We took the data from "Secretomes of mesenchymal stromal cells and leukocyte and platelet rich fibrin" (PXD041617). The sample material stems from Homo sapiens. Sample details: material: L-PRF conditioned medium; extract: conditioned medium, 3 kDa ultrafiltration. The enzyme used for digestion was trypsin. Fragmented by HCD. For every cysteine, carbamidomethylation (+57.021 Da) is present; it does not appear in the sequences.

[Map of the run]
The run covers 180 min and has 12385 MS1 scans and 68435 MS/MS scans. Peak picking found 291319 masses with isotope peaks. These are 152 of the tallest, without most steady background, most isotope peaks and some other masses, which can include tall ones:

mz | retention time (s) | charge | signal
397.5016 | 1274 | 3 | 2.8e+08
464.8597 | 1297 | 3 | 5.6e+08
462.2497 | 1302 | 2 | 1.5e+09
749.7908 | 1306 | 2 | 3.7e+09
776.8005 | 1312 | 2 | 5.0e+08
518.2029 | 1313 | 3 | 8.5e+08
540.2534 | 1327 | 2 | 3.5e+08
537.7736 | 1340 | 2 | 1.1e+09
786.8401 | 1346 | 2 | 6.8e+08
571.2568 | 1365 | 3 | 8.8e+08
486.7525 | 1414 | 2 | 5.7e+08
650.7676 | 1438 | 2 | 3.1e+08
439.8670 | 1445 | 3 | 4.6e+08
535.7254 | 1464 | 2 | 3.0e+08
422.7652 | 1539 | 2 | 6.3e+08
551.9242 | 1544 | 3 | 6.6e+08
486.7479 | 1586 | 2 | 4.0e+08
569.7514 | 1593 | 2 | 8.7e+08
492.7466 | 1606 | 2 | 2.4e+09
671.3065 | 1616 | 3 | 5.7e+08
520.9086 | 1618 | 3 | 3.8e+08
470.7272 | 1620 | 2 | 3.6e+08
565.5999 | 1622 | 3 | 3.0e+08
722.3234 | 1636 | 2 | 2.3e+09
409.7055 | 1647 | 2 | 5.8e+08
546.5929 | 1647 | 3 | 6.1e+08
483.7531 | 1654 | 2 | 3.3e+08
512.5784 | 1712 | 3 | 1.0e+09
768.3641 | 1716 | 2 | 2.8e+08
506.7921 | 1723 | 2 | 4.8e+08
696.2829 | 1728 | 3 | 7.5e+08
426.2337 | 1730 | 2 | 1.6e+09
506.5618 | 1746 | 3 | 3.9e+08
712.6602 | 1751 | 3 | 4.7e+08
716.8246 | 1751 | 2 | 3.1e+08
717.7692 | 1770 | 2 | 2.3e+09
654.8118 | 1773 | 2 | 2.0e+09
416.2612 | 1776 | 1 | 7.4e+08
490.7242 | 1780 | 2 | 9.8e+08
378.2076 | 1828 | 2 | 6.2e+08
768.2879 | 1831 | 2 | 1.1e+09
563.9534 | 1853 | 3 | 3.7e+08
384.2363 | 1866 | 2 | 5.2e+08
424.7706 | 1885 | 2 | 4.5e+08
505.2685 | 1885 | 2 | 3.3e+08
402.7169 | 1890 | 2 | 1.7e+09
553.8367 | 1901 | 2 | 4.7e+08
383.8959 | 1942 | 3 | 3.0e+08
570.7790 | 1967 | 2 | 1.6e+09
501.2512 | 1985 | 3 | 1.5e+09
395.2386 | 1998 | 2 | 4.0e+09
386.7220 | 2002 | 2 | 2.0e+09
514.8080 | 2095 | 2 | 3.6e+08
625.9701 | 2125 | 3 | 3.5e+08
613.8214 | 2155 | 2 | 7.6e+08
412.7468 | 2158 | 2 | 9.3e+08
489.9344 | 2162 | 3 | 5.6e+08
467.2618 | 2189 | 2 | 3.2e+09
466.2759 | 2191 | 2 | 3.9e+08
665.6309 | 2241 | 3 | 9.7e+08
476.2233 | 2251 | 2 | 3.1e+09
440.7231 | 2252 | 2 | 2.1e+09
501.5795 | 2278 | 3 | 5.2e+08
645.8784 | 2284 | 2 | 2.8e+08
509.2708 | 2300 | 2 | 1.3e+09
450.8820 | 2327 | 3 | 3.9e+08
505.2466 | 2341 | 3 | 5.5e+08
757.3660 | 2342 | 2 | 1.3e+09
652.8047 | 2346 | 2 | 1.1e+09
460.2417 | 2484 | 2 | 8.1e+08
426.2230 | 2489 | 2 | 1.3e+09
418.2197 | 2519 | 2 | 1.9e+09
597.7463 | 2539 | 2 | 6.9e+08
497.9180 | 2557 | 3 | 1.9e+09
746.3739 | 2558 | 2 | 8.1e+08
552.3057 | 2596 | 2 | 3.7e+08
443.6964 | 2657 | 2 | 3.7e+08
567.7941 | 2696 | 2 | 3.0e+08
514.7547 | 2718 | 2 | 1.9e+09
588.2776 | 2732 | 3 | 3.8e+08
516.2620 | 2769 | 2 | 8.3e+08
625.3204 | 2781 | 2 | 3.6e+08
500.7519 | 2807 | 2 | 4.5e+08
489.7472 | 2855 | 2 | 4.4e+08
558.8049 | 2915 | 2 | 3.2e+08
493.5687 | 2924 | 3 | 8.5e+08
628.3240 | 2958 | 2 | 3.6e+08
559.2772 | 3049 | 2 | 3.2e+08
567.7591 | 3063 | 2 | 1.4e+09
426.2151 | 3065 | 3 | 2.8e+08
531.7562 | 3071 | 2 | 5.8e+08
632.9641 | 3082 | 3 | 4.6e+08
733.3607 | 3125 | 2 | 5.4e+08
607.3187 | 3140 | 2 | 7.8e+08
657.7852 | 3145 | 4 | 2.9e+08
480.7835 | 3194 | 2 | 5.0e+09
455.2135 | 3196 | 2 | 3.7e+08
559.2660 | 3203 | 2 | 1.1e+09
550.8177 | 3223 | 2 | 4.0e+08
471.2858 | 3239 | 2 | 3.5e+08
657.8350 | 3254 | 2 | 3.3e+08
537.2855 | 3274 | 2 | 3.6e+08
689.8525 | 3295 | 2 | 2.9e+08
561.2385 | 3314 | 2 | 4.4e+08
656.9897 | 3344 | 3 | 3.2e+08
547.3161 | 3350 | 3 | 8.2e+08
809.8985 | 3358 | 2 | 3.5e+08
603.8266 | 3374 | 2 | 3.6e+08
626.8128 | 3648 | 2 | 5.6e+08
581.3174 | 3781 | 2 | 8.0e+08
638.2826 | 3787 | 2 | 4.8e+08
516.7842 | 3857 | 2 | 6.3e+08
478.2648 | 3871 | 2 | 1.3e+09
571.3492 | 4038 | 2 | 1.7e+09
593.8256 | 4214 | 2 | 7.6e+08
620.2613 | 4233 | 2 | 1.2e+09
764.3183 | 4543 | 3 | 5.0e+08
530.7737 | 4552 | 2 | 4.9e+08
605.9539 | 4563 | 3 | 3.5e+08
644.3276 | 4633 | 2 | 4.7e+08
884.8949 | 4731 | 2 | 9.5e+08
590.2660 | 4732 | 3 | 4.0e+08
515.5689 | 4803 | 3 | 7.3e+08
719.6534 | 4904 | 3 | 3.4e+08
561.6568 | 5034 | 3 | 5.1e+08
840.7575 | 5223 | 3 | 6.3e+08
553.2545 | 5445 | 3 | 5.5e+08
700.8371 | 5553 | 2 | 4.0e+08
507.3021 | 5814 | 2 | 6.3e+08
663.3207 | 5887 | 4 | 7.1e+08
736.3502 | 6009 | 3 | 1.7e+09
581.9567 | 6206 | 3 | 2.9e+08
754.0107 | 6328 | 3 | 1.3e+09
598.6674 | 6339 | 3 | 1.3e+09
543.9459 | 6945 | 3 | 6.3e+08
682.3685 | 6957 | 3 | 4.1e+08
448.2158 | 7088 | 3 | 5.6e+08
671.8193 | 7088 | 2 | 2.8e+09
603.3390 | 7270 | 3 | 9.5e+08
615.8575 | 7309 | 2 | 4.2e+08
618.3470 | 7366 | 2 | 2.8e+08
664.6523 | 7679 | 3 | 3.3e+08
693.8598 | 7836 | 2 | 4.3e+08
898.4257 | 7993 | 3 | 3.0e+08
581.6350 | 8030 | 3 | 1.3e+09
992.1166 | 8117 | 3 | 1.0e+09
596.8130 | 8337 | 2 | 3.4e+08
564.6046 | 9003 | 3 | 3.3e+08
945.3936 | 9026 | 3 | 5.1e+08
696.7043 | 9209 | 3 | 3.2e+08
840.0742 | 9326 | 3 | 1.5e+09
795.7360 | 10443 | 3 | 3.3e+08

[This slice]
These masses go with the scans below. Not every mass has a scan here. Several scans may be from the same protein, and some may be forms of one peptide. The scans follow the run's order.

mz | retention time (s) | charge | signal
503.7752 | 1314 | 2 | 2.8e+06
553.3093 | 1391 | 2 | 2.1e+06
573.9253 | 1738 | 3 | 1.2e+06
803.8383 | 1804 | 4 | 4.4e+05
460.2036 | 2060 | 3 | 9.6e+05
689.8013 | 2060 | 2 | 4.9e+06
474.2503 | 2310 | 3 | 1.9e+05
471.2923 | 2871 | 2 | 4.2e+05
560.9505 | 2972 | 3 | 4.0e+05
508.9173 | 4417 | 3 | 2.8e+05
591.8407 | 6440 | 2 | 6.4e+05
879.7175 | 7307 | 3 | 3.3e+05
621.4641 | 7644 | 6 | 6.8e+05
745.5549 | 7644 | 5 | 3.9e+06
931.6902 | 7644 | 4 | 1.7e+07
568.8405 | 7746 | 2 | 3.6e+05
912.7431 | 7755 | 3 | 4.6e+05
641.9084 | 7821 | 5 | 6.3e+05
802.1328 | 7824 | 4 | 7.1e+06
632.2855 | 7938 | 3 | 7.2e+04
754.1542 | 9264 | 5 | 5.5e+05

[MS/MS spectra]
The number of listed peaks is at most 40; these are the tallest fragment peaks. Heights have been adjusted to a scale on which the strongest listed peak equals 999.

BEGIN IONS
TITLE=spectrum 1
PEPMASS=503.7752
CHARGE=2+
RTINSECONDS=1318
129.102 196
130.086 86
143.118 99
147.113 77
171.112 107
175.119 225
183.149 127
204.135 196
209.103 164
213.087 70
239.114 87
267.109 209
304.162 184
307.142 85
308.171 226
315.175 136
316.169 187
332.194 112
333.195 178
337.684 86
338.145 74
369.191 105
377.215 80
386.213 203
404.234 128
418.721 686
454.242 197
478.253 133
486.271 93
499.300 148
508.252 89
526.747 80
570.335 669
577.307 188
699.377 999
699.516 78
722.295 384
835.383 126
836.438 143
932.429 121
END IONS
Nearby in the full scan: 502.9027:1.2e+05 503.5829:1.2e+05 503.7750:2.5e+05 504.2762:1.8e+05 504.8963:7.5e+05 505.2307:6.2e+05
Matches:
- VAHEALPNR (0.99)
From: Immunoglobulin heavy constant mu (IGHM, P01871) (or a close relative)
Peak assignments: 175.119 y1 +R | 386.213 y3 +PN | 499.300 y4 +L | 570.335 y5 +A | 699.377 y6 +E | 836.438 y7 +H | 418.721 y7 2+ | 454.242 y8 2+ +A | 171.112 b2 +VA | 308.171 b3 +H | 508.252 b5 +EA | 369.191 y3-NH3 | 143.118 a2 | 209.103 internal AH | 239.114 internal HE-CO | 267.109 internal HE | 338.145 internal AHE

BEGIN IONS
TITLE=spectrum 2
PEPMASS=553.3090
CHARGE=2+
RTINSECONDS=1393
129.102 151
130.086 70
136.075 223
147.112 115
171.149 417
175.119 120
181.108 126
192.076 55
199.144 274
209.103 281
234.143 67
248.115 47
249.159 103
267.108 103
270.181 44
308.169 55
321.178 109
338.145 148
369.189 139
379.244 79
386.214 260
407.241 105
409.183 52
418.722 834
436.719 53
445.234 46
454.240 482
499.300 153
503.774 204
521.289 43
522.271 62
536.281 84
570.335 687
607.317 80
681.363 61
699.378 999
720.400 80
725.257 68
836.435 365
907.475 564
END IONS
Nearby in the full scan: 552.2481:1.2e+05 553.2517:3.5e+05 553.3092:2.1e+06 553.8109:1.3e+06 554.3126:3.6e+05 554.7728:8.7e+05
Against scan 1, the neutral mass is about 99.07 Da heavier. Recurring here: scan 1's y1, y3, y4, y5, y6, y7, y7 2+ and y8 2+. Moved by the same mass: scan 1's b2 to 270.181 (b3 here), b3 to 407.241 (b4 here), b5 to 607.317 (b6 here).
Matches:
- VVAHEALPNR (0.99)
From: Immunoglobulin heavy constant mu (IGHM, P01871) (or a close relative)
Peak assignments: 175.119 y1 +R | 386.214 y3 +PN | 499.300 y4 +L | 570.335 y5 +A | 699.378 y6 +E | 836.435 y7 +H | 418.722 y7 2+ | 907.475 y8 +A | 454.240 y8 2+ | 503.774 y9 2+ +V | 199.144 b2 +VV | 270.181 b3 +A | 407.241 b4 +H | 536.281 b5 +E | 607.317 b6 +A | 720.400 b7 +L | 369.189 y3-NH3 | 681.363 y6-H2O | 445.234 y8-H2O 2+ | 171.149 a2 | 379.244 a4 | 181.108 internal AH-CO | 209.103 internal AH | 267.108 internal HE | 308.169 internal VAH | 338.145 internal AHE | 409.183 internal AHEA

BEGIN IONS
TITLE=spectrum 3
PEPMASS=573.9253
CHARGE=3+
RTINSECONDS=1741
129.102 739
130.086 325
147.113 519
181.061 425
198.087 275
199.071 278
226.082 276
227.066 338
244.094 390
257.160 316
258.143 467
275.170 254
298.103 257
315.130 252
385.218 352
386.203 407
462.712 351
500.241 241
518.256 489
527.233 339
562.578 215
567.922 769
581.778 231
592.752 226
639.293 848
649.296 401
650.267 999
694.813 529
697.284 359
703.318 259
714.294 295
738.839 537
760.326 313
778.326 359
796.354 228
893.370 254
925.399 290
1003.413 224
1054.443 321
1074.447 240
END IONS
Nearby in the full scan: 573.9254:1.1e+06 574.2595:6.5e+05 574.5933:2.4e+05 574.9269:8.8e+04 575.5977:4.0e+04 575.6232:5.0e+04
Matches:
- QDAQDRLDEMDQQK (0.99)
From: Epidermal growth factor receptor substrate 15-like 1 (EPS15L1, Q9UBC2)
Peak assignments: 147.113 y1 +K | 275.170 y2 +Q | 518.256 y4 +DQ | 649.296 y5 +M | 893.370 y7 +DE | 581.778 y9 2+ +RL | 639.293 y10 2+ +D | 703.318 y11 2+ +Q | 738.839 y12 2+ +A | 796.354 y13 2+ +D | 244.094 b2 +QD | 315.130 b3 +A | 129.102 y1-H2O | 130.086 y1-NH3 | 257.160 y2-H2O | 258.143 y2-NH3 | 385.218 y3-H2O | 386.203 y3-NH3 | 500.241 y4-H2O | 760.326 y6-H2O | 694.813 y11-NH3 2+ | 226.082 b2-H2O | 227.066 b2-NH3 | 298.103 b3-NH3 | 697.284 b6-NH3 | 925.399 b8-NH3 | 462.712 b8-H2O 2+ | 1054.443 b9-NH3 | 527.233 b9-H2O 2+ | 592.752 b10-H2O 2+ | 650.267 b11-H2O 2+ | 714.294 b12-H2O 2+ | 567.922 precursor-H2O 3+

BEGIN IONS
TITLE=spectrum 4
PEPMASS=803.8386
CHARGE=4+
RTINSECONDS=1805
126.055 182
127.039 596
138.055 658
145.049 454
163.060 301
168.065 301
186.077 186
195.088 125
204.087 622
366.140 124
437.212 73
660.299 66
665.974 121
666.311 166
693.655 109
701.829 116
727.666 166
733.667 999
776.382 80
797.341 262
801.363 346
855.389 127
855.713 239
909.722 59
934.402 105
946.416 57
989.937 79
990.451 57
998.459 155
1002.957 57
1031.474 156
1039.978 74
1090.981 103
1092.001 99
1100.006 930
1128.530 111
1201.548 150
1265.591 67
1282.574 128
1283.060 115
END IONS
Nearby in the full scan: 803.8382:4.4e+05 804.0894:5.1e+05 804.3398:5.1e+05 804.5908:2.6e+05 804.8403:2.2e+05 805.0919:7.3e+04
Matches:
- HGLESASDHHGN(HexNAc2Hex5)FSITMR (0.90)
From: V-type immunoglobulin domain-containing suppressor of T-cell activation (VSIR, Q9H7M9)
Peak assignments: 195.088 b2 +HG | 437.212 b4 +LE | 797.341 b8 | 934.402 b9 +H | 138.055 oxonium HexNAc fragment | 168.065 oxonium HexNAc-2H2O | 186.077 oxonium HexNAc-H2O | 204.087 oxonium HexNAc | 366.140 oxonium HexHexNAc | 665.974 Y0 3+ | 733.667 Y1 3+ | 801.363 Y2 3+ | 855.389 Y3 3+ | 998.459 Y0 2+ | 1100.006 Y1 2+ | 1201.548 Y2 2+ | 1282.574 Y3 2+ | 666.311 Y0 3+ iso1

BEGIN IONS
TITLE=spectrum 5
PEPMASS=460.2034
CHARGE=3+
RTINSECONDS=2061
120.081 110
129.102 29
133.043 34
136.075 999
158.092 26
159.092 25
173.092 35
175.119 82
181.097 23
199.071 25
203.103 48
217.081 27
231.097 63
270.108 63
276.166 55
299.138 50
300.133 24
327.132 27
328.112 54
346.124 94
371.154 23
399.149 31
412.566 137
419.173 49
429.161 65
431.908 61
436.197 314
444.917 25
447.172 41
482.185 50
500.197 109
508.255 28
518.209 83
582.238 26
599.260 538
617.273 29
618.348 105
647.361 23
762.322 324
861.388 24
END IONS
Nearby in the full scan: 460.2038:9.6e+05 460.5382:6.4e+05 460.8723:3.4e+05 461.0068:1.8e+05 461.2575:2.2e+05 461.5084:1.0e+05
Matches:
- TEDTAVYYCTR (0.99)
From: Immunoglobulin heavy variable 3-49 (IGHV3-49, A0A0A0MS15) (or a close relative)
Peak assignments: 175.119 y1 +R | 276.166 y2 +T | 436.197 y3 +C | 599.260 y4 +Y | 300.133 y4 2+ | 762.322 y5 +Y | 861.388 y6 +V | 231.097 b2 +TE | 346.124 b3 +D | 447.172 b4 +T | 518.209 b5 +A | 617.273 b6 +V | 158.092 y1-NH3 | 419.173 y3-NH3 | 582.238 y4-NH3 | 328.112 b3-H2O | 429.161 b4-H2O | 500.197 b5-H2O | 203.103 a2 | 173.092 internal TA | 199.071 internal DT-H2O | 217.081 internal DT | 299.138 internal YY-CO | 327.132 internal YY | 133.043 Imm-C(cam) | 136.075 Imm-Y

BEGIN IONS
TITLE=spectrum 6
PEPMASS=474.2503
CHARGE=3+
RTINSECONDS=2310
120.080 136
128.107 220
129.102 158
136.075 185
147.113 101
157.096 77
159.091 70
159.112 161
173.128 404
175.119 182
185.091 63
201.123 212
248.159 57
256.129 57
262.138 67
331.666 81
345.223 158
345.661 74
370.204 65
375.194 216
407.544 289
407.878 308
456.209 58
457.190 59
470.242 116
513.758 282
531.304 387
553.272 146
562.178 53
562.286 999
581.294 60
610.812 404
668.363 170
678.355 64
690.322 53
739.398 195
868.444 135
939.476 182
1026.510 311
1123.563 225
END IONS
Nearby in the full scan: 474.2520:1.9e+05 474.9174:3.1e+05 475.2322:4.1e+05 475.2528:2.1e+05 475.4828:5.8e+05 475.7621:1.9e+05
Matches:
- VTPPSAEAHWAVR (0.99)
From: Epidermal growth factor receptor substrate 15-like 1 (EPS15L1, Q9UBC2)
Peak assignments: 175.119 y1 +R | 345.223 y3 +AV | 531.304 y4 +W | 668.363 y5 +H | 739.398 y6 +A | 370.204 y6 2+ | 868.444 y7 +E | 939.476 y8 +A | 470.242 y8 2+ | 1026.510 y9 +S | 513.758 y9 2+ | 1123.563 y10 +P | 562.286 y10 2+ | 375.194 y10 3+ | 610.812 y11 2+ +P | 407.544 y11 3+ | 201.123 b2 +VT | 173.128 a2 | 157.096 internal PS-CO | 185.091 internal PS | 256.129 internal PSA | 456.209 internal PSAEA | 159.091 Imm-W | 407.878 y11 3+ iso1

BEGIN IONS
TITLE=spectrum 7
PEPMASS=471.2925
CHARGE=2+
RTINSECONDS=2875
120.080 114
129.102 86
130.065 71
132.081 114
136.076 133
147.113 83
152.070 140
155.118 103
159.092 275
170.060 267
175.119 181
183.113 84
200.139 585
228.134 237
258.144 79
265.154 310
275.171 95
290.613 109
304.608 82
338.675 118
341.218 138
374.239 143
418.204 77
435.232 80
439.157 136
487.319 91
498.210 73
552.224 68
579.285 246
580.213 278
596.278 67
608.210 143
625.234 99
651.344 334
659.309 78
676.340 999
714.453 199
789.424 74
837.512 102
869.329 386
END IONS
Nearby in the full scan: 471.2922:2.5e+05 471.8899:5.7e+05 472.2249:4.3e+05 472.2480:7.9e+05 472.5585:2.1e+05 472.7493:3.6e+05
Matches:
- NINLIVQK (0.85)
From: AP-1 complex subunit beta-1 (AP1B1, Q10567) (or a close relative)
Peak assignments: 147.113 y1 +K | 275.171 y2 +Q | 374.239 y3 +V | 487.319 y4 +I | 714.453 y6 +NL | 228.134 b2 +NI | 129.102 y1-H2O | 258.144 y2-NH3 | 200.139 a2 | 341.218 internal INL
Probably co-isolated: WGDEHIPGSPYR/3 at m/z 471.89, with 175.119 y1 | 435.232 y3 | 579.285 y5 | 625.234 b5 | 676.340 y6 | 789.424 y7

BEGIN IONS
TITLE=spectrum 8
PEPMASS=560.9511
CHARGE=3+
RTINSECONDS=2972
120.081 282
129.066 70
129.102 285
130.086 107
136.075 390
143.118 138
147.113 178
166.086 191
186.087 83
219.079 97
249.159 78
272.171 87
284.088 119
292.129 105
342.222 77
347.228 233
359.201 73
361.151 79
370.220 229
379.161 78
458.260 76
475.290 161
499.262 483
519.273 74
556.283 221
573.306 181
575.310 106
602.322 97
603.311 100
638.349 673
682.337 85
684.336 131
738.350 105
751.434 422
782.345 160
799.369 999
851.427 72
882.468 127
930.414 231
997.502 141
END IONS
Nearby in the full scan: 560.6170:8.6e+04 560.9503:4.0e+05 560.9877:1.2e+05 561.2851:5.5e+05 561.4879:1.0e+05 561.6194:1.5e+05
Matches:
- RNVEGQDMLYQSLK (0.99)
From: AP-1 complex subunit beta-1 (AP1B1, Q10567) (or a close relative)
Peak assignments: 147.113 y1 +K | 347.228 y3 +SL | 475.290 y4 +Q | 638.349 y5 +Y | 751.434 y6 +L | 882.468 y7 +M | 997.502 y8 +D | 370.220 b3 +RNV | 499.262 b4 +E | 556.283 b5 +G | 684.336 b6 +Q | 799.369 b7 +D | 930.414 b8 +M | 129.102 y1-H2O | 130.086 y1-NH3 | 458.260 y4-NH3 | 782.345 b7-NH3 | 342.222 a3 | 186.087 internal GQ | 292.129 internal YQ | 361.151 internal YQS-H2O | 379.161 internal YQS | 136.075 Imm-Y

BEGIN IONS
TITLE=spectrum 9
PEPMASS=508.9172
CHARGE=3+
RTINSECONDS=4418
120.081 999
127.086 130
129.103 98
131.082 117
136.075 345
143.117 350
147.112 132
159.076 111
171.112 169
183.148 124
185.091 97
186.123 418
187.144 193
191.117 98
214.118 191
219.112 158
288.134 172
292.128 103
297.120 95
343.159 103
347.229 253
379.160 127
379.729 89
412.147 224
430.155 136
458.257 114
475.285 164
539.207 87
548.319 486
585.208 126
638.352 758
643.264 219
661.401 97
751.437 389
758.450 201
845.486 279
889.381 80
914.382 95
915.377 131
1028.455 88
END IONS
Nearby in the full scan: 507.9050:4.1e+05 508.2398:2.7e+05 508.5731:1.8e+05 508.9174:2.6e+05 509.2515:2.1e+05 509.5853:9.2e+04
Relative to scan 8, the neutral mass is about 156.10 Da lighter. Recurring here: that scan's y1, y3, y4, y5 and y6. Shifted by that mass: that scan's b3 to 214.118 (b2 here), b4 to 343.159 (b3 here), b7 to 643.264 (b6 here).
Matches:
- NVEGQDMLYQSLK (0.99)
From: AP-1 complex subunit beta-1 (AP1B1, Q10567) (or a close relative)
Peak assignments: 147.112 y1 +K | 347.229 y3 +SL | 475.285 y4 +Q | 638.352 y5 +Y | 751.437 y6 +L | 214.118 b2 +NV | 343.159 b3 +E | 643.264 b6 +GQD | 129.103 y1-H2O | 458.257 y4-NH3 | 186.123 a2 | 379.160 internal YQS | 430.155 internal EGQD | 136.075 Imm-Y
Probably co-isolated: AVSPLPYLR/2 at m/z 508.30, with 171.112 b2 | 548.319 y4 | 661.401 y5 | 758.450 y6 | 845.486 y7

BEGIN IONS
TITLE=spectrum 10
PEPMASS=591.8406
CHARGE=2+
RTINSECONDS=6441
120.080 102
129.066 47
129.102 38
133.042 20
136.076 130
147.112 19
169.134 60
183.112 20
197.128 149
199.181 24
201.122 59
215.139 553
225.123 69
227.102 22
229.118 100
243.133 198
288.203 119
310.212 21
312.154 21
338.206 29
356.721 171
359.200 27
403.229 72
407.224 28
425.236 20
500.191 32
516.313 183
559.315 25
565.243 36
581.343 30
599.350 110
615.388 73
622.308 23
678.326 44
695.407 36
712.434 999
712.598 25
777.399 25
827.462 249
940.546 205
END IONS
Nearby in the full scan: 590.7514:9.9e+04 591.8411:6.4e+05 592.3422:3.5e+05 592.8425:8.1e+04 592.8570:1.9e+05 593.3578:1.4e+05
Matches:
- EIIDPVLDRI (0.99)
From: Tubulin alpha-4A chain (TUBA4A, P68366)
Peak assignments: 288.203 y2 +RI | 403.229 y3 +D | 516.313 y4 +L | 712.434 y6 +PV | 356.721 y6 2+ | 827.462 y7 +D | 940.546 y8 +I | 243.133 b2 +EI | 695.407 y6-NH3 | 225.123 b2-H2O | 338.206 b3-H2O | 215.139 a2 | 169.134 internal PV-CO | 197.128 internal PV | 201.122 internal ID-CO | 229.118 internal ID | 310.212 internal PVL | 312.154 internal DPV | 425.236 internal IDPV | 581.343 internal PVLDR

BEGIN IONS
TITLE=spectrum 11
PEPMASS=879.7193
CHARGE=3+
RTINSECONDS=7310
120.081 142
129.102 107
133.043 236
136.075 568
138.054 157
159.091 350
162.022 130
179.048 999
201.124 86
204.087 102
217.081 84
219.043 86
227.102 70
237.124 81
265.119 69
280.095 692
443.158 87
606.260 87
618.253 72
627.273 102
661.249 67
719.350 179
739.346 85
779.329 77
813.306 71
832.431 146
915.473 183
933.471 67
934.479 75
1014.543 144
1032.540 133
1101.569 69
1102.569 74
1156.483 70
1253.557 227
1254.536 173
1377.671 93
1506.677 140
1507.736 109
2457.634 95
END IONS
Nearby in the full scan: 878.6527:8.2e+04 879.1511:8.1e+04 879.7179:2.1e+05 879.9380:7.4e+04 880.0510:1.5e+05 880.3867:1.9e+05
Matches:
- YFAHSILTVSEEEWNTGETYTC (0.90)
From: Immunoglobulin heavy constant mu (IGHM, P01871)
Peak assignments: 179.048 y1 +C | 280.095 y2 +T | 443.158 y3 +Y | 606.260 b5 | 719.350 b6 +I | 832.431 b7 +L | 933.471 b8 +T | 1032.540 b9 +V | 1377.671 b12 +SEE | 813.306 y7-H2O | 915.473 b8-H2O | 1014.543 b9-H2O | 1101.569 b10-H2O | 201.124 internal SI | 217.081 internal SE | 237.124 internal TY-CO | 265.119 internal TY | 120.081 Imm-F | 133.043 Imm-C(cam) | 136.075 Imm-Y | 159.091 Imm-W | 934.479 b8 iso1 | 1102.569 b10-H2O iso1

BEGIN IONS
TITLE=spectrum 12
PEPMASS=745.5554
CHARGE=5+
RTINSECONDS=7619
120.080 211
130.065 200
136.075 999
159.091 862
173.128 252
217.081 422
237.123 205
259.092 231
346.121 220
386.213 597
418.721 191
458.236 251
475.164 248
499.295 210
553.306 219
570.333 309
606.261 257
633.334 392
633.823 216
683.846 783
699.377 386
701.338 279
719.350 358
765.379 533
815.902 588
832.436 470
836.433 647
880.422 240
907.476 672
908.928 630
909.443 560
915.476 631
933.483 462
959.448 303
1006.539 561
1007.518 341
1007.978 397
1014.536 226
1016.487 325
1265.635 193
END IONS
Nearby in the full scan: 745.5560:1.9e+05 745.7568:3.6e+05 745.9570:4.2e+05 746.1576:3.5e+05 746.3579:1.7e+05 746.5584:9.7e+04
Compared with scan 11, this peptide measures about 1086.60 Da heavier. Recurring here: that scan's b5, b6, b7 and b8. Shifted by that mass: that scan's y1 to 1265.635 (y11 here).
Matches:
- YFAHSILTVSEEEWNTGETYTCVVAHEALPNR (0.99)
From: Immunoglobulin heavy constant mu (IGHM, P01871)
Peak assignments: 386.213 y3 +PNR | 499.295 y4 +L | 570.333 y5 +A | 699.377 y6 +E | 836.433 y7 +H | 418.721 y7 2+ | 907.476 y8 +A | 1006.539 y9 +V | 553.306 y10 2+ +V | 1265.635 y11 +C | 683.846 y12 2+ +T | 765.379 y13 2+ +Y | 815.902 y14 2+ +T | 880.422 y15 2+ +E | 908.928 y16 2+ +G | 959.448 y17 2+ +T | 1016.487 y18 2+ +N | 606.261 b5 | 719.350 b6 +I | 832.436 b7 +L | 933.483 b8 +T | 701.338 b6-H2O | 915.476 b8-H2O | 458.236 b8-H2O 2+ | 1014.536 b9-H2O | 217.081 internal SE | 259.092 internal EE | 346.121 internal SEE | 475.164 internal SEEE | 120.080 Imm-F | 136.075 Imm-Y | 159.091 Imm-W

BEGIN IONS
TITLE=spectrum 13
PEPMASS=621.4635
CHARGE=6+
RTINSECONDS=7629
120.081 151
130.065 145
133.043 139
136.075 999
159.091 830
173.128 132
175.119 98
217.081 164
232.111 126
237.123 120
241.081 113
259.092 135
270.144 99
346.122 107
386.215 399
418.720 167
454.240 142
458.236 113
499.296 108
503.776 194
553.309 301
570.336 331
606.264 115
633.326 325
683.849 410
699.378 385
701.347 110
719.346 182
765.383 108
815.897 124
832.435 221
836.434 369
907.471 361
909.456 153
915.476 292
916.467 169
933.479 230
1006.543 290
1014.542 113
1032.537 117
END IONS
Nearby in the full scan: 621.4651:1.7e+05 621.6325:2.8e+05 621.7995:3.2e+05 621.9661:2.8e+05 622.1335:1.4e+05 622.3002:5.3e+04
Same neutral mass as scan 12, in a different charge state and at about the same time. Shared peaks include that scan's y7, y7 2+, y8, y9, y10 2+, y12 2+, y13 2+ and y14 2+.
Matches:
- YFAHSILTVSEEEWNTGETYTCVVAHEALPNR (0.99)
From: Immunoglobulin heavy constant mu (IGHM, P01871)
Peak assignments: 175.119 y1 +R | 386.215 y3 +PN | 499.296 y4 +L | 570.336 y5 +A | 699.378 y6 +E | 836.434 y7 +H | 418.720 y7 2+ | 907.471 y8 +A | 454.240 y8 2+ | 1006.543 y9 +V | 503.776 y9 2+ | 553.309 y10 2+ +V | 633.326 y11 2+ +C | 683.849 y12 2+ +T | 765.383 y13 2+ +Y | 815.897 y14 2+ +T | 606.264 b5 | 719.346 b6 +I | 832.435 b7 +L | 933.479 b8 +T | 1032.537 b9 +V | 701.347 b6-H2O | 915.476 b8-H2O | 458.236 b8-H2O 2+ | 1014.542 b9-H2O | 217.081 internal SE | 241.081 internal EE-H2O | 259.092 internal EE | 346.122 internal SEE | 120.081 Imm-F | 133.043 Imm-C(cam) | 136.075 Imm-Y | 159.091 Imm-W

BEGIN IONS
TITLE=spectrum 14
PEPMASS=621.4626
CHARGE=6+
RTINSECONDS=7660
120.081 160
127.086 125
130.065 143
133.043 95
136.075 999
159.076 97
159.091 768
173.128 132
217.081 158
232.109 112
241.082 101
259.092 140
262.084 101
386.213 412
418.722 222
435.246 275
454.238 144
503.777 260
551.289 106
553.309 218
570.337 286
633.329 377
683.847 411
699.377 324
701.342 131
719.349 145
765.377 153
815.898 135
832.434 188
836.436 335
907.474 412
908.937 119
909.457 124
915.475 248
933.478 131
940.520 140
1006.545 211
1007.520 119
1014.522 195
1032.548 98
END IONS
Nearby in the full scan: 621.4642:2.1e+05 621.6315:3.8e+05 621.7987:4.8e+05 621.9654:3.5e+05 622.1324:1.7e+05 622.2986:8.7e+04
Same precursor as scan 13. Recurring here: that scan's y8 2+, y9, y9 2+, y10 2+, y11 2+, y12 2+, y13 2+ and y14 2+.
Matches:
- YFAHSILTVSEEEWNTGETYTCVVAHEALPNR (0.99)
From: Immunoglobulin heavy constant mu (IGHM, P01871)
Peak assignments: 386.213 y3 +PNR | 570.337 y5 +AL | 699.377 y6 +E | 836.436 y7 +H | 418.722 y7 2+ | 907.474 y8 +A | 454.238 y8 2+ | 1006.545 y9 +V | 503.777 y9 2+ | 553.309 y10 2+ +V | 633.329 y11 2+ +C | 683.847 y12 2+ +T | 765.377 y13 2+ +Y | 815.898 y14 2+ +T | 908.937 y16 2+ +GE | 719.349 b6 | 832.434 b7 +L | 933.478 b8 +T | 1032.548 b9 +V | 701.342 b6-H2O | 915.475 b8-H2O | 551.289 b10-H2O 2+ | 159.076 internal TG | 217.081 internal SE | 241.082 internal EE-H2O | 259.092 internal EE | 262.084 internal TC | 120.081 Imm-F | 133.043 Imm-C(cam) | 136.075 Imm-Y | 159.091 Imm-W

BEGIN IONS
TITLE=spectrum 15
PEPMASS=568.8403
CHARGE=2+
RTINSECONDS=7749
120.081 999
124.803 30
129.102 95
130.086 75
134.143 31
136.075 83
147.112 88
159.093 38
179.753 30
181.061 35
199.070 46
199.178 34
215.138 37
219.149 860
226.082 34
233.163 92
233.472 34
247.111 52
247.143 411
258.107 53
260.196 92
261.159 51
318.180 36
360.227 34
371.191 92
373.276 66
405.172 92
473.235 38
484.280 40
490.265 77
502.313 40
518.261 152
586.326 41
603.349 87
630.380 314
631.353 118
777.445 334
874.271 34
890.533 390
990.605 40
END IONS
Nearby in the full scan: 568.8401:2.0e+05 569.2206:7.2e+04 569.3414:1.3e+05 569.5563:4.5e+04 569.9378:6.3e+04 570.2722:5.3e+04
Matches:
- FVLFGAEILK (0.99)
From: Transaldolase (TALDO1, P37837)
Peak assignments: 147.112 y1 +K | 260.196 y2 +L | 373.276 y3 +I | 630.380 y6 +GAE | 777.445 y7 +F | 890.533 y8 +L | 247.143 b2 +FV | 360.227 b3 +L | 129.102 y1-H2O | 130.086 y1-NH3 | 219.149 a2 | 233.163 internal LF-CO | 258.107 internal GAE | 261.159 internal LF | 318.180 internal LFG | 371.191 internal GAEI | 120.081 Imm-F

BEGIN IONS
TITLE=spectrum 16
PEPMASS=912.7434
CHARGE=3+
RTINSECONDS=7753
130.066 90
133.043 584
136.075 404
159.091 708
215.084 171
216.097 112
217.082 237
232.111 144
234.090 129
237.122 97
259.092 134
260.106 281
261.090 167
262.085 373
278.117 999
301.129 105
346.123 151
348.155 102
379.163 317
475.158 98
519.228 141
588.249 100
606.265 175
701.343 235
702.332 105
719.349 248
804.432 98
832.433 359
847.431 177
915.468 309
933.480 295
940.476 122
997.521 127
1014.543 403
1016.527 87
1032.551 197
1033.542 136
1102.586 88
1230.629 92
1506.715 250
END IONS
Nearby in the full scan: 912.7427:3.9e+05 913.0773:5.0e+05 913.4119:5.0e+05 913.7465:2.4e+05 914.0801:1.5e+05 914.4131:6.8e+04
Relative to scan 11, this peptide measures about 99.07 Da heavier. Shared peaks include that scan's b5, b6, b7, b8 and b9. Moved by the same mass: that scan's y1 to 278.117 (y2 here), y2 to 379.163 (y3 here).
Matches:
- YFAHSILTVSEEEWNTGETYTCV (0.90)
From: Immunoglobulin heavy constant mu (IGHM, P01871)
Peak assignments: 278.117 y2 +CV | 379.163 y3 +T | 606.265 b5 | 719.349 b6 +I | 832.433 b7 +L | 933.480 b8 +T | 1032.551 b9 +V | 1506.715 b13 | 260.106 y2-H2O | 588.249 b5-H2O | 701.343 b6-H2O | 915.468 b8-H2O | 1014.543 b9-H2O | 804.432 a7 | 216.097 internal NT | 217.082 internal SE | 234.090 internal TC-CO | 259.092 internal EE | 262.085 internal TC | 301.129 internal WN | 346.123 internal SEE | 133.043 Imm-C(cam) | 136.075 Imm-Y | 159.091 Imm-W

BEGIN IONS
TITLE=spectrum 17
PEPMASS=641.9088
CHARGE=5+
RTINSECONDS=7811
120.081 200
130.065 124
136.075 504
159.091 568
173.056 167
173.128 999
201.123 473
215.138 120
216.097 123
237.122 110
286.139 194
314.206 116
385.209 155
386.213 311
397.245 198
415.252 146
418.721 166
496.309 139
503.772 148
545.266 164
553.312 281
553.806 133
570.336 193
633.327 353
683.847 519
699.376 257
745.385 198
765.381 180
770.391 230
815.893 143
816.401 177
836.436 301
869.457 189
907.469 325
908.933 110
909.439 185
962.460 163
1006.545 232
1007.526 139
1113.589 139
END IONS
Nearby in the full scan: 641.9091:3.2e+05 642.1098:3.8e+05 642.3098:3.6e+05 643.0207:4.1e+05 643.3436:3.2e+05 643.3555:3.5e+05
Relative to scan 14, the neutral mass is about 518.22 Da lighter. The peaks in common include scan 14's y9, y9 2+, y10 2+, y11 2+, y12 2+, y13 2+, y14 2+ and y16 2+. Moved by the same mass: scan 14's b6 to 201.123 (b2 here), b7 to 314.206 (b3 here), b8 to 415.252 (b4 here).
Matches:
- SILTVSEEEWNTGETYTCVVAHEALPNR (0.99)
From: Immunoglobulin heavy constant mu (IGHM, P01871)
Peak assignments: 386.213 y3 +PNR | 570.336 y5 +AL | 699.376 y6 +E | 836.436 y7 +H | 418.721 y7 2+ | 907.469 y8 +A | 1006.545 y9 +V | 503.772 y9 2+ | 553.312 y10 2+ +V | 633.327 y11 2+ +C | 683.847 y12 2+ +T | 765.381 y13 2+ +Y | 815.893 y14 2+ +T | 908.933 y16 2+ +GE | 201.123 b2 +SI | 314.206 b3 +L | 415.252 b4 +T | 397.245 b4-H2O | 496.309 b5-H2O | 173.128 a2 | 215.138 internal LT | 216.097 internal NT | 136.075 Imm-Y | 159.091 Imm-W | 816.401 y14 2+ iso1 | 909.439 y16 2+ iso1

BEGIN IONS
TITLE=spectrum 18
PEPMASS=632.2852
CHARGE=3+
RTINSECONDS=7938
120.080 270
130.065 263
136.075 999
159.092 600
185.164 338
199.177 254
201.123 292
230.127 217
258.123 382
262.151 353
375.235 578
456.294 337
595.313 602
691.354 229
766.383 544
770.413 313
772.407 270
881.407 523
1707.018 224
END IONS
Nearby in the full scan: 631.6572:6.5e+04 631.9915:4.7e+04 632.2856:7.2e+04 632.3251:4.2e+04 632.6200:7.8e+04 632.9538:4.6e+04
Matches:
- WAFSMYDLDGNGYISR (0.90)
From: Hippocalcin-like protein 1 (HPCAL1, P37235) (or a close relative)
Peak assignments: 262.151 y2 +SR | 375.235 y3 +I | 595.313 y5 +GY | 766.383 y7 +GN | 881.407 y8 +D | 258.123 b2 +WA | 691.354 y6-H2O | 230.127 a2 | 201.123 internal IS | 120.080 Imm-F | 136.075 Imm-Y | 159.092 Imm-W

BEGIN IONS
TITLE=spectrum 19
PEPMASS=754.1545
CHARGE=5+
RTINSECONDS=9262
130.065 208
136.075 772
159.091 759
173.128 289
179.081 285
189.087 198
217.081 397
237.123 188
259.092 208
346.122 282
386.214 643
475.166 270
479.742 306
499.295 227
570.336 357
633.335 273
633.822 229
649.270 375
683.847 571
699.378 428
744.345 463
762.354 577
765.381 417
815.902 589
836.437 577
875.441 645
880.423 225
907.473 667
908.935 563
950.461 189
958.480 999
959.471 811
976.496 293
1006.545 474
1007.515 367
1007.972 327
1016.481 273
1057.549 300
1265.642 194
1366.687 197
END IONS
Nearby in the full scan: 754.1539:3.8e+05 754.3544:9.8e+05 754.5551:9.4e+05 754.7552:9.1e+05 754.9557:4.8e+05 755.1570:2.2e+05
Against scan 12, this peptide measures about 43.00 Da heavier. Shared peaks include scan 12's y9, y11, y12 2+, y13 2+, y14 2+, y15 2+, y16 2+ and y18 2+. Shifted by that mass: that scan's b5 to 649.270, b6 to 762.354, b7 to 875.441, b8 to 976.496.
Matches:
- (carb)-YFAHSILTVSEEEWNTGETYTCVVAHEALPNR (0.90)
From: Immunoglobulin heavy constant mu (IGHM, P01871)
Peak assignments: 386.214 y3 +PNR | 499.295 y4 +L | 570.336 y5 +A | 699.378 y6 +E | 836.437 y7 +H | 907.473 y8 +A | 1006.545 y9 +V | 1265.642 y11 +CV | 1366.687 y12 +T | 683.847 y12 2+ | 765.381 y13 2+ +Y | 815.902 y14 2+ +T | 880.423 y15 2+ +E | 908.935 y16 2+ +G | 1016.481 y18 2+ +NT | 649.270 b5 | 762.354 b6 +I | 875.441 b7 +L | 976.496 b8 +T | 950.461 y17-H2O 2+ | 1007.972 y18-NH3 2+ | 744.345 b6-H2O | 958.480 b8-H2O | 479.742 b8-H2O 2+ | 1057.549 b9-H2O | 179.081 a1 | 189.087 internal SE-CO | 217.081 internal SE | 259.092 internal EE | 346.122 internal SEE | 475.166 internal SEEE | 136.075 Imm-Y | 159.091 Imm-W

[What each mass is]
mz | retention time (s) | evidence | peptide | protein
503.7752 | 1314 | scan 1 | VAHEALPNR | IGHM (or a close relative)
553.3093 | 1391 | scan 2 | VVAHEALPNR | IGHM (or a close relative)
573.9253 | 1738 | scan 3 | QDAQDRLDEMDQQK | EPS15L1
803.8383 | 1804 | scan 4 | HGLESASDHHGN(HexNAc2Hex5)FSITMR | VSIR
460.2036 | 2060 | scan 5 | TEDTAVYYCTR | IGHV3-49 (or a close relative)
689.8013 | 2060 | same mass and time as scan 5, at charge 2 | TEDTAVYYCTR | IGHV3-49 (or a close relative)
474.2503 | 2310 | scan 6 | VTPPSAEAHWAVR | EPS15L1
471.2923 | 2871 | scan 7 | NINLIVQK | AP1B1 (or a close relative)
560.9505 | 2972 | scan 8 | RNVEGQDMLYQSLK | AP1B1 (or a close relative)
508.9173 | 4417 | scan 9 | NVEGQDMLYQSLK | AP1B1 (or a close relative)
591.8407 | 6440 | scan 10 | EIIDPVLDRI | TUBA4A
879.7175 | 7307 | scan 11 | YFAHSILTVSEEEWNTGETYTC | IGHM
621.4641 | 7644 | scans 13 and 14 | YFAHSILTVSEEEWNTGETYTCVVAHEALPNR | IGHM
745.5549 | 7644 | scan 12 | YFAHSILTVSEEEWNTGETYTCVVAHEALPNR | IGHM
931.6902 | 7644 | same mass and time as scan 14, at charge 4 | YFAHSILTVSEEEWNTGETYTCVVAHEALPNR | IGHM
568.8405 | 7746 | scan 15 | FVLFGAEILK | TALDO1
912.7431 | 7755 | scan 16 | YFAHSILTVSEEEWNTGETYTCV | IGHM
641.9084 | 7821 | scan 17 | SILTVSEEEWNTGETYTCVVAHEALPNR | IGHM
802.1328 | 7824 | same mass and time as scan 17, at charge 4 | SILTVSEEEWNTGETYTCVVAHEALPNR | IGHM
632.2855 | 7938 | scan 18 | WAFSMYDLDGNGYISR | HPCAL1 (or a close relative)
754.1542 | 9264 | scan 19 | (carb)-YFAHSILTVSEEEWNTGETYTCVVAHEALPNR | IGHM

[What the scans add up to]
- Scans 1, 2, 11, 12, 13, 14, 16, 17 and 19: 6 peptides of Immunoglobulin heavy constant mu (IGHM, P01871). These scans cover residues 392-423 of its 474 residues. 2 of the peptides could also come from a close relative.
- Scans 3 and 6: 2 peptides of Epidermal growth factor receptor substrate 15-like 1 (EPS15L1, Q9UBC2). These scans cover residues 112-124 and 443-456 of its 864 residues.
- Scans 7, 8 and 9: 3 peptides of AP-1 complex subunit beta-1 (AP1B1, Q10567). These scans cover residues 305-312 and 888-901 of its 949 residues. Each could also come from a close relative.